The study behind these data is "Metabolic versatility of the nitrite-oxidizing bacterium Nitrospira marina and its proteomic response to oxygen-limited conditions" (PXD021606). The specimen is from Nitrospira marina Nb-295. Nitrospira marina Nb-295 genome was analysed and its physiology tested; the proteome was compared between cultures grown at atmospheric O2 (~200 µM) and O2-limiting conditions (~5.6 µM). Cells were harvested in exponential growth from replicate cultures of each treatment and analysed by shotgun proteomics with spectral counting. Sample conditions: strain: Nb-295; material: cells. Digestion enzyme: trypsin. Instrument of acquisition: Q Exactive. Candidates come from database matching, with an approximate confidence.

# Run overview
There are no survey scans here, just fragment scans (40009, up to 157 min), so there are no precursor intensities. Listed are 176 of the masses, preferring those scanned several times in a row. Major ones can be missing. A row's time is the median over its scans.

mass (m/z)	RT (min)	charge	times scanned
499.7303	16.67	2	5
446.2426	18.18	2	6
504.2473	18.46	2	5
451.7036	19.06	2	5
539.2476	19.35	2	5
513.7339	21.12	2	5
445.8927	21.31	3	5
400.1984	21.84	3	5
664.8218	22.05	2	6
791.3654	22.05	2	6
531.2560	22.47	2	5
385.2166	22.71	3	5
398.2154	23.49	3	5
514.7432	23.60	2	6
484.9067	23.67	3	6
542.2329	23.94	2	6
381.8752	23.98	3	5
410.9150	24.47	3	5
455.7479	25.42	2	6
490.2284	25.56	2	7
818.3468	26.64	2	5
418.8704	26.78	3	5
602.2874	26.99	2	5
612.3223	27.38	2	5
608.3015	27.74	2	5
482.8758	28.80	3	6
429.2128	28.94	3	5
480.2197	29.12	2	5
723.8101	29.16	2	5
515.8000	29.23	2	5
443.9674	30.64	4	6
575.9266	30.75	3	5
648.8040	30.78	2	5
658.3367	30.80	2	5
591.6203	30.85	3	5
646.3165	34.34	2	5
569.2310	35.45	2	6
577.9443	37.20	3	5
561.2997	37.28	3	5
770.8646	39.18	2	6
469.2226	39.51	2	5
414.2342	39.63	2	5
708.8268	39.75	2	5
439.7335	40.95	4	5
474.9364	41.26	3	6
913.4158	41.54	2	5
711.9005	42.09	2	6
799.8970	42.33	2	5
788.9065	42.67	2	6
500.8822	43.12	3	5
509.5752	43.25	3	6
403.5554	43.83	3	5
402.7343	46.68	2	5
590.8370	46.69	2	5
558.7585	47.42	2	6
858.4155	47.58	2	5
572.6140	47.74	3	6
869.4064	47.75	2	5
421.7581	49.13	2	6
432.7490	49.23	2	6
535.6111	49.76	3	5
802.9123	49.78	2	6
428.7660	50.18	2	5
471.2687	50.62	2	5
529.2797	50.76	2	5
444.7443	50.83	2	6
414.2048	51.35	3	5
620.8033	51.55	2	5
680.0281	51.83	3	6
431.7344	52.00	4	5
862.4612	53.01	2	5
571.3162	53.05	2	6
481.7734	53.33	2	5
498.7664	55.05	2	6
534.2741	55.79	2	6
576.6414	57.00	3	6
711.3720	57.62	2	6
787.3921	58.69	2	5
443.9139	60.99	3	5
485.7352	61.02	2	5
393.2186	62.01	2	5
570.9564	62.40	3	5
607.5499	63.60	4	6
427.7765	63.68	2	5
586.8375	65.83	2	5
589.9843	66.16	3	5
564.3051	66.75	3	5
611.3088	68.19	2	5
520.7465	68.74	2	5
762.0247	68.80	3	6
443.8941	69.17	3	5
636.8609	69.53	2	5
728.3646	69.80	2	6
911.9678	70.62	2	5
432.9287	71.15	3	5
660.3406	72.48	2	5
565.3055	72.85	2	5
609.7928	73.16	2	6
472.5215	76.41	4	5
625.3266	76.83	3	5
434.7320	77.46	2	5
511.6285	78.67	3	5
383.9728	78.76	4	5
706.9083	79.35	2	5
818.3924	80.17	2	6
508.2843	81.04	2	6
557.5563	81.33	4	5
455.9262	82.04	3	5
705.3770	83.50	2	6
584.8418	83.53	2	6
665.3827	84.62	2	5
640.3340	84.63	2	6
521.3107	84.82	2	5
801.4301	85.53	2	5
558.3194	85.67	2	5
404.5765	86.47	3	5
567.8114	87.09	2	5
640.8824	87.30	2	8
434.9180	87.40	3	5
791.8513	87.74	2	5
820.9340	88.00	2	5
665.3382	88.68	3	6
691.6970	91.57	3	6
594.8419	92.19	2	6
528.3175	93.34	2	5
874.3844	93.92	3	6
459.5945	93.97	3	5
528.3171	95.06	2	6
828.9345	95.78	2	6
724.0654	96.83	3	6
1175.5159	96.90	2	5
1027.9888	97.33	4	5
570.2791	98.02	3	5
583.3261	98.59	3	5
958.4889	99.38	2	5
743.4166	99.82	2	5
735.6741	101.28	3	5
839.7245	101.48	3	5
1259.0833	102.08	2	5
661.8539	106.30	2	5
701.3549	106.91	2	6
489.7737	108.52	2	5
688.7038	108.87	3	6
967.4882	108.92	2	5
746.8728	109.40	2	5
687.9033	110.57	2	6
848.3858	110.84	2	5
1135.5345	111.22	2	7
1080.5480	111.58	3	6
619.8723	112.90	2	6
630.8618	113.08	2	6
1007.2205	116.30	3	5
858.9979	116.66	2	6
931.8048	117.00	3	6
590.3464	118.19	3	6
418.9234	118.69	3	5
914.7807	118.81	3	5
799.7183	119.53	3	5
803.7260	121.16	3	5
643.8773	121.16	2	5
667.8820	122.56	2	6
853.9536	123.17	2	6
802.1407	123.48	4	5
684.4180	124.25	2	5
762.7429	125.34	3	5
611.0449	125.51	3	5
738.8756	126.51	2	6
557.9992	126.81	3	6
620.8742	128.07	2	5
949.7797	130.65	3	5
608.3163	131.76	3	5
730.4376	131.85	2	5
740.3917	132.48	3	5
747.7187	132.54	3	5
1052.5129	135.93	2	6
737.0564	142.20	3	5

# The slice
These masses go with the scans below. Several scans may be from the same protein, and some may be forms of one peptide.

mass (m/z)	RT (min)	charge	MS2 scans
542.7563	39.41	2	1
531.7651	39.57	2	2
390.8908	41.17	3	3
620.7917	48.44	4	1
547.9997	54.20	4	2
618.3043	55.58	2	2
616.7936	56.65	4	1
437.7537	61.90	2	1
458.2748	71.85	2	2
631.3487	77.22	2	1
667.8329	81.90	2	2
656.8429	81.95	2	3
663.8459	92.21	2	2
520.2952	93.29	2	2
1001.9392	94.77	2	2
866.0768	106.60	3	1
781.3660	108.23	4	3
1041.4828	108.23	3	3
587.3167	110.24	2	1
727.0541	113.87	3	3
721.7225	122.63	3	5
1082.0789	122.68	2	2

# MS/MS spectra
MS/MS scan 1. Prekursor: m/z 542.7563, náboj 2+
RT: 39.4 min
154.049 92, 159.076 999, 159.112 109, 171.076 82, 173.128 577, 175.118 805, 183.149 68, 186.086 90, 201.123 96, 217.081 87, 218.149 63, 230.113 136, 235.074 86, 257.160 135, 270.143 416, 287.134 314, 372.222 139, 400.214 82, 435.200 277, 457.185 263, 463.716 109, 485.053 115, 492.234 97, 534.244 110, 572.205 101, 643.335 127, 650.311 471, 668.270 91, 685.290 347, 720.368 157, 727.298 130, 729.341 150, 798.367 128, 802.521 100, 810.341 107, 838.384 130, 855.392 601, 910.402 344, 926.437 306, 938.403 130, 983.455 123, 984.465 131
Possible identities:
1. TGAGILDC[Carbamidomethyl]QK, carrying a sodium ion in place of a proton (+21.982 Da) at an undetermined site (confidence 90%)
Fragment assignments: 435.200 -> y3, 572.205 -> y4, 685.290 -> y5, 798.367 -> y6, 855.392 -> y7, 926.437 -> y8, 463.716 -> y8 2+, 983.455 -> y9, 492.234 -> y9 2+, 159.076 -> b2, 230.113 -> b3, 287.134 -> b4, 400.214 -> b5, 650.311 -> b7, 810.341 -> b8, 938.403 -> b9, 257.160 -> y2-H2O, 668.270 -> y5-NH3, 838.384 -> y7-NH3, 372.222 -> a5, 910.402 -> a9, 534.244 -> prec-NH3 2+, 186.086 -> int GAG, 984.465 -> y9 isotope

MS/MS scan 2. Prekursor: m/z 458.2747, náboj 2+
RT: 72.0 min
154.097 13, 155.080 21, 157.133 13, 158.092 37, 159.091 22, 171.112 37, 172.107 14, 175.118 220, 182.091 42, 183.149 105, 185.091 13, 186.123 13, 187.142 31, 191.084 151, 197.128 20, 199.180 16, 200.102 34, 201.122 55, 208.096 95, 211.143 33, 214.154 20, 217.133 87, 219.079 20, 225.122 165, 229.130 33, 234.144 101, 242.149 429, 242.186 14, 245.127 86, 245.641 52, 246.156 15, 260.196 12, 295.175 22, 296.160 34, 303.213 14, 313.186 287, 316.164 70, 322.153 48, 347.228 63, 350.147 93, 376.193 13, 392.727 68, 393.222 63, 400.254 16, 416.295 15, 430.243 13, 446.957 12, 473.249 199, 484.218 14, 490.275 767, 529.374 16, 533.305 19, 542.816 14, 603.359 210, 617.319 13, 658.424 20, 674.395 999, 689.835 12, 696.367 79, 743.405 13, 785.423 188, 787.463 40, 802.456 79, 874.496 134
Possible identities:
1. LQALPFAR (confidence 99%)
Fragment assignments: 175.118 -> y1, 246.156 -> y2, 393.222 -> y3, 490.275 -> y4, 245.641 -> y4 2+, 603.359 -> y5, 674.395 -> y6, 802.456 -> y7, 242.149 -> b2, 313.186 -> b3, 158.092 -> y1-NH3, 229.130 -> y2-NH3, 376.193 -> y3-NH3, 473.249 -> y4-NH3, 785.423 -> y7-NH3, 225.122 -> b2-NH3, 295.175 -> b3-H2O, 296.160 -> b3-NH3, 214.154 -> a2, 172.107 -> int QA-CO, 183.149 -> int LP-CO, 200.102 -> int QA, 211.143 -> int LP, 217.133 -> int PF-CO, 245.127 -> int PF, 316.164 -> int PFA

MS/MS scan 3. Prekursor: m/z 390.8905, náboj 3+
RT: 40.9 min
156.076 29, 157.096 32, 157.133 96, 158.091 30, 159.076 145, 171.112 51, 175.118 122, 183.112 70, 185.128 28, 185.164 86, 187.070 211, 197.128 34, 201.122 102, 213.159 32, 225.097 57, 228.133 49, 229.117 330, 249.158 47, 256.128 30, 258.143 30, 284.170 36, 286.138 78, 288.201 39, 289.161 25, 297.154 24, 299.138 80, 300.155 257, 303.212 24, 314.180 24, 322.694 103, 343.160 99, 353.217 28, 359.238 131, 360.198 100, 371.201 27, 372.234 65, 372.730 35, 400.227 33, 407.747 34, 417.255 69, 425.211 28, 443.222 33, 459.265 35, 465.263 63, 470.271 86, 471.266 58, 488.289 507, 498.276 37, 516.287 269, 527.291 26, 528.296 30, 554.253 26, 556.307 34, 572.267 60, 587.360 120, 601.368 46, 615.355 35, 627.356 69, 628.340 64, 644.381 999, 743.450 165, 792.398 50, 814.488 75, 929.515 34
Possible identities:
1. DGLQLARELR (confidence 20%)
2. QLN[Deamidated]KVLANGGR (confidence 10%)
The evidence is split between these peptides.
Fragment assignments, taking the likeliest candidate: 175.118 -> y1, 288.201 -> y2, 644.381 -> y5, 322.694 -> y5 2+, 286.138 -> b3, 158.091 -> y1-NH3, 627.356 -> y5-NH3, 314.180 -> y5-NH3 2+, 258.143 -> a3, 470.271 -> int LARE

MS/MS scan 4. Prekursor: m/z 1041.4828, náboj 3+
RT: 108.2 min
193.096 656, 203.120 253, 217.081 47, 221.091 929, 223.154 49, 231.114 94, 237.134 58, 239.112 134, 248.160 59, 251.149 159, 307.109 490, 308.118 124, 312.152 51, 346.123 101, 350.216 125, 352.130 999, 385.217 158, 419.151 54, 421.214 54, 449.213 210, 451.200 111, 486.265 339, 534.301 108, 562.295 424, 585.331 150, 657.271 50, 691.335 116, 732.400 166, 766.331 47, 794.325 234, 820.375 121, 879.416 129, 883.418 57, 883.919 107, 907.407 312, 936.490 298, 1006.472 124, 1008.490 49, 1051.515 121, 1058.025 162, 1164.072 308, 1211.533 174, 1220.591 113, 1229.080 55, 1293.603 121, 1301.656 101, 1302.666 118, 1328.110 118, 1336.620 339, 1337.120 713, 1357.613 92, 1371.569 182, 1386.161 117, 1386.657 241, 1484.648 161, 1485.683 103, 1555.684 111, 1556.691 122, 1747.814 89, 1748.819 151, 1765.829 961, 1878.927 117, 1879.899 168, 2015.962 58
Possible identities:
1. GYMVSEEPDVHLPLALC[Carbamidomethyl]C[Carbamidomethyl]DGFFVTHTK (confidence 99%)
Fragment assignments: 248.160 -> y2, 385.217 -> y3, 486.265 -> y4, 585.331 -> y5, 732.400 -> y6, 936.490 -> y8, 1051.515 -> y9, 1211.533 -> y10, 1371.569 -> y11, 1484.648 -> y12, 1555.684 -> y13, 1765.829 -> y15, 883.418 -> y15 2+, 1878.927 -> y16, 2015.962 -> y17, 1008.490 -> y17 2+, 1058.025 -> y18 2+, 1164.072 -> y20 2+, 1336.620 -> y23 2+, 1386.161 -> y24 2+, 221.091 -> b2, 352.130 -> b3, 451.200 -> b4, 1357.613 -> b12, 1747.814 -> y15-H2O, 1748.819 -> y15-NH3, 1328.110 -> y23-NH3 2+, 193.096 -> a2, 203.120 -> int MV-CO, 217.081 -> int SE, 223.154 -> int HL-CO, 231.114 -> int MV, 237.134 -> int VH, 239.112 -> int TH, 251.149 -> int HL, 312.152 -> int PDV, 346.123 -> int SEE, 350.216 -> int VHL, 449.213 -> int PDVH, 562.295 -> int PDVHL, 883.919 -> y15 2+ isotope, 1337.120 -> y23 2+ isotope, 1386.657 -> y24 2+ isotope, 1556.691 -> y13 isotope

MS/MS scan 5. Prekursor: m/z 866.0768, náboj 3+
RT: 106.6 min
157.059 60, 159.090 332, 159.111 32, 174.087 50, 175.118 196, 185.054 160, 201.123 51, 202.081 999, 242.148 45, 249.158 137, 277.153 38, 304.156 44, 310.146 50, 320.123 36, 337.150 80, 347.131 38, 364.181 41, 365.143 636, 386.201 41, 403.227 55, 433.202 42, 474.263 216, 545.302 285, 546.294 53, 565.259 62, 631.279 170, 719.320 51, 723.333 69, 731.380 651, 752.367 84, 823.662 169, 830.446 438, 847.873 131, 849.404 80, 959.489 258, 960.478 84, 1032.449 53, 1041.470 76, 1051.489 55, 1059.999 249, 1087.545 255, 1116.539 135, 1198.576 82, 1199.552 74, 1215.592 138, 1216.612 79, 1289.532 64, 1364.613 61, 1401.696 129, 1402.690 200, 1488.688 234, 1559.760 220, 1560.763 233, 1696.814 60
Possible identities:
1. SNYISYATHASWQQEVWAAVER (confidence 99%)
Fragment assignments: 175.118 -> y1, 304.156 -> y2, 403.227 -> y3, 474.263 -> y4, 545.302 -> y5, 731.380 -> y6, 830.446 -> y7, 959.489 -> y8, 1087.545 -> y9, 1215.592 -> y10, 1401.696 -> y11, 1559.760 -> y13, 1696.814 -> y14, 1059.999 -> y18 2+, 1116.539 -> y19 2+, 202.081 -> b2, 365.143 -> b3, 565.259 -> b5, 386.201 -> y3-NH3, 1198.576 -> y10-NH3, 1051.489 -> y18-NH3 2+, 185.054 -> b2-NH3, 347.131 -> b3-H2O, 174.087 -> a2, 337.150 -> a3, 201.123 -> int IS, 242.148 -> int AAV, 249.158 -> int YI-CO, 277.153 -> int YI, 310.146 -> int ATH, 159.090 -> immonium W, 1402.690 -> y11 isotope, 1560.763 -> y13 isotope

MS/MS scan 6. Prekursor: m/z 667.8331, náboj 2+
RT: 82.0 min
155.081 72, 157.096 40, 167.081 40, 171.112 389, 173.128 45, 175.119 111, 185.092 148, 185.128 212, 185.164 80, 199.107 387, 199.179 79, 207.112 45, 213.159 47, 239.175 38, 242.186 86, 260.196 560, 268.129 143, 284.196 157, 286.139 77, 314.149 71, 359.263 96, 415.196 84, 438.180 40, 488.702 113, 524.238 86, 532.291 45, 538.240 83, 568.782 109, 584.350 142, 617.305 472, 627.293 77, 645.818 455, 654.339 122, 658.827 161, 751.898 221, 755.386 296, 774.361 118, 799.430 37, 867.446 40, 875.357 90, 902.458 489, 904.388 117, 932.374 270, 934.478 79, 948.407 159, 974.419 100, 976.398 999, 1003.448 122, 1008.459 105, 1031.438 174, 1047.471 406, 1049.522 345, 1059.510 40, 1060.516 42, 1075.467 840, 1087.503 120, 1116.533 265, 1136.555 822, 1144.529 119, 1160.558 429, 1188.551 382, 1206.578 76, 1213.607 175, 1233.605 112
Possible identities:
1. TPSFFTGSEVIK + a sodium ion in place of a proton (+21.982 Da) (site open) (confidence 90%)
Fragment assignments: 260.196 -> y2, 359.263 -> y3, 654.339 -> y6, 755.386 -> y7, 902.458 -> y8, 1049.522 -> y9, 1136.555 -> y10, 568.782 -> y10 2+, 1233.605 -> y11, 617.305 -> y11 2+, 199.107 -> b2, 286.139 -> b3, 976.398 -> b9, 1075.467 -> b10, 1188.551 -> b11, 242.186 -> y2-H2O, 268.129 -> b3-H2O, 415.196 -> b4-H2O, 171.112 -> a2, 948.407 -> a9, 1047.471 -> a10, 1160.558 -> a11, 658.827 -> prec-H2O 2+, 157.096 -> int PS-CO, 167.081 -> int PS-H2O, 185.092 -> int PS, 185.164 -> int VI-CO, 213.159 -> int VI

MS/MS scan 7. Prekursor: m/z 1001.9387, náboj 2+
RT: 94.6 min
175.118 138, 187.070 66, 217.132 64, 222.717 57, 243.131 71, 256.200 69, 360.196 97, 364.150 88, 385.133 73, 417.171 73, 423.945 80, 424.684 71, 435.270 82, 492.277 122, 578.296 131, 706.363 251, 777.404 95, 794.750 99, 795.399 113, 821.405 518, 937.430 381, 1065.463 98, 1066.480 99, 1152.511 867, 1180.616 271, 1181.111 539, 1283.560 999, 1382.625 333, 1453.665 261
Possible identities:
1. GESEFAVMSQC[Carbamidomethyl]AGAAFGGAR (confidence 99%)
Fragment assignments: 175.118 -> y1, 360.196 -> y4, 578.296 -> y6, 706.363 -> y8, 777.404 -> y9, 937.430 -> y10, 1152.511 -> y12, 1283.560 -> y13, 1382.625 -> y14, 1453.665 -> y15, 187.070 -> b2, 385.133 -> b4-H2O, 364.150 -> int SEF

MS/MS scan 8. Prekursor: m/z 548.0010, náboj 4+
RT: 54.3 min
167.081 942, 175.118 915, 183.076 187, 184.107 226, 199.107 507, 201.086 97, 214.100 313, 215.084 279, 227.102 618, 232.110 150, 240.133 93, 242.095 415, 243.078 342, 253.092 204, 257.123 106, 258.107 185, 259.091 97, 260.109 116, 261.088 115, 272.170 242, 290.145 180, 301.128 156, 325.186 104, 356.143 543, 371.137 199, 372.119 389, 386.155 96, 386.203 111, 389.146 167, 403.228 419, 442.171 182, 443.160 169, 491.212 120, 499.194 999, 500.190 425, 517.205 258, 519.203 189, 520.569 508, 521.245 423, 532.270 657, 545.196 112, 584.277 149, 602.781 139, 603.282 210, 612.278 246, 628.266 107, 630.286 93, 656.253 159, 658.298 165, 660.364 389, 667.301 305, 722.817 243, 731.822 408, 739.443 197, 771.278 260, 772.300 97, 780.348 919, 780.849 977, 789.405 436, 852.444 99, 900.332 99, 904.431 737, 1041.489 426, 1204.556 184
Possible identities:
1. QMEAGLPEEYHDEKELDR (confidence 99%)
Fragment assignments: 175.118 -> y1, 290.145 -> y2, 403.228 -> y3, 532.270 -> y4, 660.364 -> y5, 789.405 -> y6, 904.431 -> y7, 1041.489 -> y8, 521.245 -> y8 2+, 1204.556 -> y9, 602.781 -> y9 2+, 667.301 -> y10 2+, 731.822 -> y11 2+, 780.348 -> y12 2+, 520.569 -> y12 3+, 389.146 -> b3, 517.205 -> b5, 630.286 -> b6, 386.203 -> y3-NH3, 658.298 -> y10-H2O 2+, 722.817 -> y11-H2O 2+, 242.095 -> b2-H2O, 243.078 -> b2-NH3, 371.137 -> b3-H2O, 372.119 -> b3-NH3, 442.171 -> b4-H2O, 443.160 -> b4-NH3, 499.194 -> b5-H2O, 612.278 -> b6-H2O, 232.110 -> a2, 183.076 -> int EA-H2O, 199.107 -> int PE-CO, 201.086 -> int EA, 227.102 -> int PE, 253.092 -> int HD, 258.107 -> int EAG, 259.091 -> int EE, 261.088 -> int ME, 301.128 -> int YH, 356.143 -> int PEE, 519.203 -> int PEEY, 545.196 -> int EYHD, 780.849 -> y12 2+ isotope

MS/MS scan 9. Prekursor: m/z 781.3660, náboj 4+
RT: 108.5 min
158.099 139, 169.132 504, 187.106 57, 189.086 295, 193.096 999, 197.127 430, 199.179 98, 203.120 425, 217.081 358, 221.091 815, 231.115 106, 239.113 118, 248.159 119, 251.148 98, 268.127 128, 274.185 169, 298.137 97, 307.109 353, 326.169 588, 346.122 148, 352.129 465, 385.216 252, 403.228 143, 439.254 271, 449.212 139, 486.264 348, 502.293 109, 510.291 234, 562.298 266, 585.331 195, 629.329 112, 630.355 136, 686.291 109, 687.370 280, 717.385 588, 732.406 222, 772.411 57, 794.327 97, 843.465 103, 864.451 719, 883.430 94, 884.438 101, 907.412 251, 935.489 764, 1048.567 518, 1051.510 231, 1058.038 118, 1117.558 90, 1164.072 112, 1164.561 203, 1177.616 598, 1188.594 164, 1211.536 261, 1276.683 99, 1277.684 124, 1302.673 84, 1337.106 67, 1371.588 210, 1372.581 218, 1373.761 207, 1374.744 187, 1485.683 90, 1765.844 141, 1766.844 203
Same neutral mass as scan 4, at another charge and at about the same time. The peaks in common include scan 4's y6, y9, y10, y11, y15, y15 2+, y18 2+ and y20 2+.
Possible identities:
1. GYMVSEEPDVHLPLALC[Carbamidomethyl]C[Carbamidomethyl]DGFFVTHTK (confidence 99%)
Fragment assignments: 248.159 -> y2, 385.216 -> y3, 486.264 -> y4, 585.331 -> y5, 732.406 -> y6, 1051.510 -> y9, 1211.536 -> y10, 1371.588 -> y11, 686.291 -> y11 2+, 1765.844 -> y15, 883.430 -> y15 2+, 1058.038 -> y18 2+, 1164.072 -> y20 2+, 221.091 -> b2, 352.129 -> b3, 193.096 -> a2, 346.122 -> int SEE, 449.212 -> int PDVH, 562.298 -> int PDVHL, 1372.581 -> y11 isotope, 1766.844 -> y15 isotope

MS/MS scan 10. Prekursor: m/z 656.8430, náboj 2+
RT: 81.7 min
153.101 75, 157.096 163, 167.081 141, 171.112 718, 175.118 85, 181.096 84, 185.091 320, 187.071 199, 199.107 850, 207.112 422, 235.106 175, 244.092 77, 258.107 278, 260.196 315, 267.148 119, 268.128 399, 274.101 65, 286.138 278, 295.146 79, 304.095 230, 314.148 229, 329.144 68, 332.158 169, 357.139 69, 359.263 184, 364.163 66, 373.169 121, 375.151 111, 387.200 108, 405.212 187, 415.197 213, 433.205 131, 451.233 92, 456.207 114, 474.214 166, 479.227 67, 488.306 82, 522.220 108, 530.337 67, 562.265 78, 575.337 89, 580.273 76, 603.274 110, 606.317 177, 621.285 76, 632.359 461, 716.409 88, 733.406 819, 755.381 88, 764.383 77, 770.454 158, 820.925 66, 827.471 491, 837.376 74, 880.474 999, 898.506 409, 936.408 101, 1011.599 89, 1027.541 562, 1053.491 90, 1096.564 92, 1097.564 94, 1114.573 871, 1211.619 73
Relative to scan 6, the neutral mass is about 21.98 Da lighter. The peaks in common include scan 6's b2, b3, y2 and y3. Moved by the same mass: that scan's b10 to 1053.491, y6 to 632.359, y7 to 733.406, y8 to 880.474, y9 to 1027.541.
Possible identities:
1. TPSFFTGSEVIK (confidence 99%)
Fragment assignments: 260.196 -> y2, 359.263 -> y3, 488.306 -> y4, 575.337 -> y5, 632.359 -> y6, 733.406 -> y7, 880.474 -> y8, 1027.541 -> y9, 1114.573 -> y10, 1211.619 -> y11, 606.317 -> y11 2+, 199.107 -> b2, 286.138 -> b3, 433.205 -> b4, 580.273 -> b5, 1053.491 -> b10, 1096.564 -> y10-H2O, 181.096 -> b2-H2O, 268.128 -> b3-H2O, 415.197 -> b4-H2O, 562.265 -> b5-H2O, 936.408 -> b9-H2O, 171.112 -> a2, 405.212 -> a4, 157.096 -> int PS-CO, 167.081 -> int PS-H2O, 185.091 -> int PS, 207.112 -> int SF-CO, 235.106 -> int SF, 274.101 -> int GSE, 314.148 -> int PSF-H2O, 332.158 -> int PSF, 373.169 -> int GSEV, 375.151 -> int TGSE, 479.227 -> int PSFF, 1097.564 -> y10-H2O isotope

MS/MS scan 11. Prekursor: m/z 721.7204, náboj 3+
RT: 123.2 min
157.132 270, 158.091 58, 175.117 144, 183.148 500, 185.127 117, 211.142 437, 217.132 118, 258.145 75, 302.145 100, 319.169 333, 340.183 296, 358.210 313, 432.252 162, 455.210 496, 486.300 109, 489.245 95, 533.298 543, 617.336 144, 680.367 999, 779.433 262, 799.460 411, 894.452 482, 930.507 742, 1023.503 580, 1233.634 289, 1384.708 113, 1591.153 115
Possible identities: unidentified

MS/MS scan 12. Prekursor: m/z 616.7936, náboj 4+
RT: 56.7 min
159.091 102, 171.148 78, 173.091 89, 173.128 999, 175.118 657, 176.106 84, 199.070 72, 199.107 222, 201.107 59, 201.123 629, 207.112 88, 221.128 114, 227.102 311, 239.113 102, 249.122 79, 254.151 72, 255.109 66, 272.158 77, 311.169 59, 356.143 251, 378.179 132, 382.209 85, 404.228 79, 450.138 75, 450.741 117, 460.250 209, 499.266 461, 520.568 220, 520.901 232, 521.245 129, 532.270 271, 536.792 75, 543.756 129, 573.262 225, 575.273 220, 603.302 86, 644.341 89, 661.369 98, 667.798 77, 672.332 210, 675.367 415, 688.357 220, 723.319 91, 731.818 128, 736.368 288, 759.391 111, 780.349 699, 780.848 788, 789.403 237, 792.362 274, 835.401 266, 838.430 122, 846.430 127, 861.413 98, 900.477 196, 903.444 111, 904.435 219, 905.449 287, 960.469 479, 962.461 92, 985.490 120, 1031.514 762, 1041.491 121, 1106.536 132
Against scan 8, the neutral mass is about 275.17 Da heavier. The peaks in common include scan 8's y4, y6, y7, y8, y8 2+, y11 2+, y12 2+ and y12 3+. Shifted by that mass: scan 8's b5 to 792.362 (b7 here), b6 to 905.449 (b8 here).
Possible identities:
1. FKQMEAGLPEEYHDEKELDR (confidence 90%)
Fragment assignments: 175.118 -> y1, 532.270 -> y4, 789.403 -> y6, 904.435 -> y7, 1041.491 -> y8, 521.245 -> y8 2+, 731.818 -> y11 2+, 780.349 -> y12 2+, 520.568 -> y12 3+, 404.228 -> b3, 792.362 -> b7, 905.449 -> b8, 780.848 -> b13 2+, 520.901 -> b13 3+, 723.319 -> y11-NH3 2+, 985.490 -> b9-NH3, 356.143 -> int PEE

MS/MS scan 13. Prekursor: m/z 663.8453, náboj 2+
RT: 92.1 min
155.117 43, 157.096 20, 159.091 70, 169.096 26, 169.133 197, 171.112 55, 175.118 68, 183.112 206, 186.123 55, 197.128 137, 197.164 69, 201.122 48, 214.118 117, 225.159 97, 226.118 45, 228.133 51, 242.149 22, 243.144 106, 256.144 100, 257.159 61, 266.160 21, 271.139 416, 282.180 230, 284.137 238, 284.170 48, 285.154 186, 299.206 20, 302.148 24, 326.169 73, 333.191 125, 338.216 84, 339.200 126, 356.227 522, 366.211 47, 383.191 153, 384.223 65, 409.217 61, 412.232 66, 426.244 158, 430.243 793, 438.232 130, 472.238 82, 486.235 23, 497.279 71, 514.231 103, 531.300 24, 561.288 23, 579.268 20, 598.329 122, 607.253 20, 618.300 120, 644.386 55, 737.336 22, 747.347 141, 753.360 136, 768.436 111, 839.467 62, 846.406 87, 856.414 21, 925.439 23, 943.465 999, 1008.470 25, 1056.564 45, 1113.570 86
Possible identities:
1. GGVGLPVEGMPWK (confidence 99%)
Fragment assignments: 333.191 -> y2, 430.243 -> y3, 561.288 -> y4, 618.300 -> y5, 747.347 -> y6, 943.465 -> y8, 472.238 -> y8 2+, 1113.570 -> y10, 214.118 -> b3, 271.139 -> b4, 384.223 -> b5, 412.232 -> y3-H2O, 366.211 -> b5-H2O, 186.123 -> a3, 243.144 -> a4, 356.227 -> a5, 157.096 -> int GV, 169.133 -> int PV-CO, 171.112 -> int GL, 197.128 -> int PV, 256.144 -> int PW-CO, 284.137 -> int PW, 326.169 -> int PVE, 383.191 -> int PVEG, 514.231 -> int PVEGM, 159.091 -> immonium W

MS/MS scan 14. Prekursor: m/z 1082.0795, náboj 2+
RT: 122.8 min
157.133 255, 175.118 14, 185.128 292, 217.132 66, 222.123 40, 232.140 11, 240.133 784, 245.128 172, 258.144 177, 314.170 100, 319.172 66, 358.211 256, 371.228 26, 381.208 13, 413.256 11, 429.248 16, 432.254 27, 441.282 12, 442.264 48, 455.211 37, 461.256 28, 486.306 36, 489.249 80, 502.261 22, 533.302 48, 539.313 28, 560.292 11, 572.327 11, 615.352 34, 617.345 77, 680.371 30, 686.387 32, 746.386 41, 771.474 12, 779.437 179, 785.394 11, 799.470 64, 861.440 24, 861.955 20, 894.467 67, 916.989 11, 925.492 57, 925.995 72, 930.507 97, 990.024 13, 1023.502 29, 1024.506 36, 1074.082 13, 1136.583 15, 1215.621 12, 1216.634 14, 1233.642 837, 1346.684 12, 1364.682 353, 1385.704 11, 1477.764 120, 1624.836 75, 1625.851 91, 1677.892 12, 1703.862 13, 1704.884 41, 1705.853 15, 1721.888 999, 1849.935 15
Possible identities: unknown

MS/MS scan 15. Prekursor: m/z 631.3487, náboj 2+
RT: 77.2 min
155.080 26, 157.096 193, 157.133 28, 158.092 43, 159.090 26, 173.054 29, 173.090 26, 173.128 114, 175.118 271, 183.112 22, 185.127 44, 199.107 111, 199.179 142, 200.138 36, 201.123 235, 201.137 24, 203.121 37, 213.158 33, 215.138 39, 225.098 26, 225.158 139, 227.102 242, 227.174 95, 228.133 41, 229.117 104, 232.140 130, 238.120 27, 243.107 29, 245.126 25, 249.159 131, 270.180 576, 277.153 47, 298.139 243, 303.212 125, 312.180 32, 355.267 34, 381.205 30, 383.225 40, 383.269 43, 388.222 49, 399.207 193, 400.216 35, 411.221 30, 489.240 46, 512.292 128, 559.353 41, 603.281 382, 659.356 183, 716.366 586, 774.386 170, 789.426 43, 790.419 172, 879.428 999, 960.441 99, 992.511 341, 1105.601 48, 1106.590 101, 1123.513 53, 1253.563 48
Possible identities:
1. GVLLYLNQEGR (confidence 99%)
Fragment assignments: 175.118 -> y1, 232.140 -> y2, 489.240 -> y4, 603.281 -> y5, 716.366 -> y6, 879.428 -> y7, 992.511 -> y8, 1105.601 -> y9, 157.096 -> b2, 270.180 -> b3, 158.092 -> y1-NH3, 199.179 -> int LL-CO, 200.138 -> int LN-CO, 213.158 -> int VL, 227.174 -> int LL, 228.133 -> int LN, 243.107 -> int NQ, 249.159 -> int LY-CO, 277.153 -> int LY

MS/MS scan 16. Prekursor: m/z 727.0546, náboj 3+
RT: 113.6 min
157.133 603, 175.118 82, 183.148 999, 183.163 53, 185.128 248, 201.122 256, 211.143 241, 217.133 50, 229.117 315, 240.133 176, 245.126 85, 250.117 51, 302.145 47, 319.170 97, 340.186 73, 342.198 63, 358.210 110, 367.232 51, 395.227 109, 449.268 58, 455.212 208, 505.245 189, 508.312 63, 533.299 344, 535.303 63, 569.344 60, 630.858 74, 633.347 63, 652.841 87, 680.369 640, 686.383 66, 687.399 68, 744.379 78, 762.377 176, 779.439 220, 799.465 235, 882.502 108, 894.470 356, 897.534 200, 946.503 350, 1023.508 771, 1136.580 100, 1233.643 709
Possible identities: none found

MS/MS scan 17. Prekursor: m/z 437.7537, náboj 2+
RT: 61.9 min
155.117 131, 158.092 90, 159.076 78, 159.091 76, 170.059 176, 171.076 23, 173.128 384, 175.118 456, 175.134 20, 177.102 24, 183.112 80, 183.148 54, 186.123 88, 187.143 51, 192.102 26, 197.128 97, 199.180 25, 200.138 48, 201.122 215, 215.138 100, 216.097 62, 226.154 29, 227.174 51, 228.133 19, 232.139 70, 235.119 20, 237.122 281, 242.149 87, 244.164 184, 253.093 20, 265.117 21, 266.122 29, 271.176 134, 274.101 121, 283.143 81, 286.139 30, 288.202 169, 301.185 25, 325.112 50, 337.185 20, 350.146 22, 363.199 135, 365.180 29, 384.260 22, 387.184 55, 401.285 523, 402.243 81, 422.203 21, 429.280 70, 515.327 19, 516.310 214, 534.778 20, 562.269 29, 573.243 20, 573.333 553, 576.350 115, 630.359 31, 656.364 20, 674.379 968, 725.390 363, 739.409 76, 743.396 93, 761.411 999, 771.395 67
Possible identities:
1. ISTGDLLR (confidence 50%)
2. ISTGDILR (confidence 50%)
The sequence fits with Ile and with Leu.
Fragment assignments, taking the likeliest candidate: 175.118 -> y1, 288.202 -> y2, 401.285 -> y3, 516.310 -> y4, 573.333 -> y5, 674.379 -> y6, 761.411 -> y7, 201.122 -> b2, 158.092 -> y1-NH3, 271.176 -> y2-NH3, 384.260 -> y3-NH3, 656.364 -> y6-H2O, 743.396 -> y7-H2O, 183.112 -> b2-H2O, 173.128 -> a2, 159.076 -> int TG, 199.180 -> int LL-CO, 227.174 -> int LL, 274.101 -> int TGD, 286.139 -> int GDL, 387.184 -> int TGDL

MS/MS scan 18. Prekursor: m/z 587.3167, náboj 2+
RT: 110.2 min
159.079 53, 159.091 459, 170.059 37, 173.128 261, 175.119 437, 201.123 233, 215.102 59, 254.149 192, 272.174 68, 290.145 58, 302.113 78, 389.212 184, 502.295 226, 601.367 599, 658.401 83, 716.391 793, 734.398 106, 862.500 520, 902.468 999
Possible identities:
1. ASIWDVIVDR (confidence 99%)
Fragment assignments: 175.119 -> y1, 290.145 -> y2, 389.212 -> y3, 502.295 -> y4, 601.367 -> y5, 716.391 -> y6, 902.468 -> y7, 159.079 -> b2, 254.149 -> b3-H2O, 173.128 -> int SI-CO, 201.123 -> int SI, 215.102 -> int DV, 302.113 -> int WD, 159.091 -> immonium W

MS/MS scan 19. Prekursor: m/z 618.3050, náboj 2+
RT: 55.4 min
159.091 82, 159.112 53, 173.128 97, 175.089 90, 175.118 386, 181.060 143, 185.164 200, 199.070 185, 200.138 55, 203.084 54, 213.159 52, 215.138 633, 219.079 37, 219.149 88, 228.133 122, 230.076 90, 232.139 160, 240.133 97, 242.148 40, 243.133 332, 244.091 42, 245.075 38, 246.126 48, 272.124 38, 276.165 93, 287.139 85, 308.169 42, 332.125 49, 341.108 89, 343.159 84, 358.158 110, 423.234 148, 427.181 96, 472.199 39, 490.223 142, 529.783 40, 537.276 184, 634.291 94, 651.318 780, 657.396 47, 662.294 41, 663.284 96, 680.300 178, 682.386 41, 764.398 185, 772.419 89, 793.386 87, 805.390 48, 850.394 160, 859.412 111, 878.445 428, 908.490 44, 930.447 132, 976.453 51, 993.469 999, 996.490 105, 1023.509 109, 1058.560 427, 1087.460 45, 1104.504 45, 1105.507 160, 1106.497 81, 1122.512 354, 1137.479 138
Possible identities:
1. IEDNLNNFTR (confidence 50%)
2. IEDNINNFTR (confidence 50%)
The sequence fits with Ile and with Leu.
Fragment assignments, taking the likeliest candidate: 175.118 -> y1, 276.165 -> y2, 423.234 -> y3, 537.276 -> y4, 651.318 -> y5, 764.398 -> y6, 878.445 -> y7, 993.469 -> y8, 1122.512 -> y9, 243.133 -> b2, 358.158 -> b3, 472.199 -> b4, 634.291 -> y5-NH3, 1104.504 -> y9-H2O, 215.138 -> a2, 200.138 -> int NL-CO, 228.133 -> int NL, 230.076 -> int DN, 245.075 -> int ED, 343.159 -> int DNL

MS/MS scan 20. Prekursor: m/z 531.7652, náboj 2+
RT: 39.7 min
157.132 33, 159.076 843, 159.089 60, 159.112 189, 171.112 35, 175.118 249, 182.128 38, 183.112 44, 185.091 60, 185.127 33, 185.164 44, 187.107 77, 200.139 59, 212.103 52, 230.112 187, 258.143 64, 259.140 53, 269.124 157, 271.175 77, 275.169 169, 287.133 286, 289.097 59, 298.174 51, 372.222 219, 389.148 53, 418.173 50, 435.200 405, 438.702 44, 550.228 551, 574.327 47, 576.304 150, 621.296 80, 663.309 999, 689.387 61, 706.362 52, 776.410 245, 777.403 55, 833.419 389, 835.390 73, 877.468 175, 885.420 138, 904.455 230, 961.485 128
Relative to scan 1, this peptide measures about 21.98 Da lighter. Recurring here: that scan's b2, b3, b4 and y3. Shifted by that mass: scan 1's y4 to 550.228, y5 to 663.309, y7 to 833.419, y8 to 904.455, y9 to 961.485.
Possible identities:
1. TGAGILDC[Carbamidomethyl]QK (confidence 99%)
Fragment assignments: 275.169 -> y2, 435.200 -> y3, 550.228 -> y4, 663.309 -> y5, 833.419 -> y7, 904.455 -> y8, 961.485 -> y9, 159.076 -> b2, 230.112 -> b3, 287.133 -> b4, 258.143 -> y2-NH3, 418.173 -> y3-NH3, 212.103 -> b3-H2O, 269.124 -> b4-H2O, 259.140 -> a4, 171.112 -> int GI, 289.097 -> int C[Carbamidomethyl]Q, 389.148 -> int LDC[Carbamidomethyl]

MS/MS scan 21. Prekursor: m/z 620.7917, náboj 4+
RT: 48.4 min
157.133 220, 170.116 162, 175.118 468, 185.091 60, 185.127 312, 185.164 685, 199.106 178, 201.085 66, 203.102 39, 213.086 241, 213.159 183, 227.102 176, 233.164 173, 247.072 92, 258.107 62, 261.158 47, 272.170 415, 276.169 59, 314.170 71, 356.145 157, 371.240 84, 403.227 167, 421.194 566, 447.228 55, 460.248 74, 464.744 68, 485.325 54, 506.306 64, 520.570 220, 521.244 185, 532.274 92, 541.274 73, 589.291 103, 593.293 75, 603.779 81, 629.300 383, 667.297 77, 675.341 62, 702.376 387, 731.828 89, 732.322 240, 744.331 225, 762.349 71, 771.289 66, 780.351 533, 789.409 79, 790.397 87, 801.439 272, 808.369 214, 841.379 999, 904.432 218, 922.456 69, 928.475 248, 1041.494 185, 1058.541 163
Compared with scan 12, this peptide measures about 15.99 Da heavier. The peaks in common include that scan's y4, y6, y7, y8, y8 2+, y11 2+, y12 2+ and y12 3+. Moved by the same mass: scan 12's b7 to 808.369.
Possible identities:
1. FKQM[Oxidation]EAGLPEEYHDEKELDR (confidence 99%)
Fragment assignments: 175.118 -> y1, 403.227 -> y3, 532.274 -> y4, 789.409 -> y6, 904.432 -> y7, 1041.494 -> y8, 521.244 -> y8 2+, 667.297 -> y10 2+, 731.828 -> y11 2+, 780.351 -> y12 2+, 520.570 -> y12 3+, 276.169 -> b2, 808.369 -> b7, 258.107 -> int EAG, 356.145 -> int PEE, 771.289 -> int PEEYHD

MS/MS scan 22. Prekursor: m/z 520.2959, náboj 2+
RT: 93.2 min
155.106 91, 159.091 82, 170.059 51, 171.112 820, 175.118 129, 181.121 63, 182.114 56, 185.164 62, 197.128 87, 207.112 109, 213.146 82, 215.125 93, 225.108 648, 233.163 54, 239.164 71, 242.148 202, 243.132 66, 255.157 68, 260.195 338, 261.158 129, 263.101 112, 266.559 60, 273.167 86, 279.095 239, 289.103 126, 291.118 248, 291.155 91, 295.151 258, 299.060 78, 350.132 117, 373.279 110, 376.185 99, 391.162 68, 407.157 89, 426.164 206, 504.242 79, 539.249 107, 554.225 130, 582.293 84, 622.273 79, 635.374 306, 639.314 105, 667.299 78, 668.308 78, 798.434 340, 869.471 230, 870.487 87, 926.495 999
Possible identities:
1. LGAYDFLIK (confidence 99%)
Fragment assignments: 260.195 -> y2, 373.279 -> y3, 635.374 -> y5, 798.434 -> y6, 869.471 -> y7, 926.495 -> y8, 171.112 -> b2, 242.148 -> b3, 667.299 -> b6, 639.314 -> a6, 233.163 -> int FL-CO, 261.158 -> int FL, 263.101 -> int DF, 279.095 -> int YD, 350.132 -> int AYD, 376.185 -> int DFL, 407.157 -> int GAYD, 426.164 -> int YDF, 539.249 -> int YDFL

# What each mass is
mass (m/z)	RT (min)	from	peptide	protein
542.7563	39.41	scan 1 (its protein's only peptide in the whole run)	TGAGILDC[Carbamidomethyl]QK plus a sodium ion in place of a proton (+21.982 Da), site not determined	tsf (rests on one peptide)
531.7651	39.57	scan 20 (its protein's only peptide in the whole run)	TGAGILDC[Carbamidomethyl]QK	tsf (rests on one peptide)
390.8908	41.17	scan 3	DGLQLARELR (only a guess)	-
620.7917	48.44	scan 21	FKQM[Oxidation]EAGLPEEYHDEKELDR	Putative Universal stress protein UspA (Modular protein) (D8PAS7)
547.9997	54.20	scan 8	QMEAGLPEEYHDEKELDR	Putative Universal stress protein UspA (Modular protein) (D8PAS7)
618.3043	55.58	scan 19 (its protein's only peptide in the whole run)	IEDNLNNFTR (I or L uncertain)	pheA (rests on one peptide)
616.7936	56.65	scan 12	FKQMEAGLPEEYHDEKELDR	Putative Universal stress protein UspA (Modular protein) (D8PAS7)
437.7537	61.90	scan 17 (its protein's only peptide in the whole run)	ISTGDLLR (I or L uncertain)	adk (rests on one peptide)
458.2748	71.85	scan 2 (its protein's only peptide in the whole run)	LQALPFAR	RNA polymerase-binding transcription factor DksA (A0A0K2GD30) (rests on one peptide)
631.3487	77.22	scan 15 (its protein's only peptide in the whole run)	GVLLYLNQEGR	ribBA (rests on one peptide)
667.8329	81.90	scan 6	TPSFFTGSEVIK with a sodium ion in place of a proton (+21.982 Da) (unlocalised)	a variant or close relative of Pyruvate:ferredoxin oxidoreductase, alpha subunit (A0ABM8QEV7)
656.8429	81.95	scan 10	TPSFFTGSEVIK	a variant or close relative of Pyruvate:ferredoxin oxidoreductase, alpha subunit (A0ABM8QEV7)
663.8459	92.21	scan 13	GGVGLPVEGMPWK	Cytochrome c domain-containing protein (D8PBQ8)
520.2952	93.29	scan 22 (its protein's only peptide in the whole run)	LGAYDFLIK	Sigma-54 dependent transcriptional regulator (D8PI49) (rests on one peptide)
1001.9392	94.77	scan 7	GESEFAVMSQC[Carbamidomethyl]AGAAFGGAR	Pyruvate:ferredoxin oxidoreductase, alpha subunit (A0ABM8QEV7)
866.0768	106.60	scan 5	SNYISYATHASWQQEVWAAVER	Pyruvate:ferredoxin oxidoreductase, alpha subunit (A0ABM8QEV7)
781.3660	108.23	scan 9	GYMVSEEPDVHLPLALC[Carbamidomethyl]C[Carbamidomethyl]DGFFVTHTK	Pyruvate:ferredoxin oxidoreductase, alpha subunit (A0ABM8QEV7)
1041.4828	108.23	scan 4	GYMVSEEPDVHLPLALC[Carbamidomethyl]C[Carbamidomethyl]DGFFVTHTK	Pyruvate:ferredoxin oxidoreductase, alpha subunit (A0ABM8QEV7)
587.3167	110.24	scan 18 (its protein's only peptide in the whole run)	ASIWDVIVDR	N-acetyltransferase, GCN5-related (D8PAA1) (rests on one peptide)
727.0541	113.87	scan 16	no label	-
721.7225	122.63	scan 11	no label	-
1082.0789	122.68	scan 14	no label	-

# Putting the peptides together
- Scans 4, 5, 6, 7, 9 and 10: 4 peptides of Pyruvate:ferredoxin oxidoreductase, alpha subunit (NSPZN2_10338, A0ABM8QEV7, Nitrospira defluvii) or of its close relatives.
- Scans 8, 12 and 21: 2 peptides of Putative Universal stress protein UspA (Modular protein) (NIDE0562, D8PAS7, Nitrospira defluvii). These scans cover residues 48-67 of its 703 residues.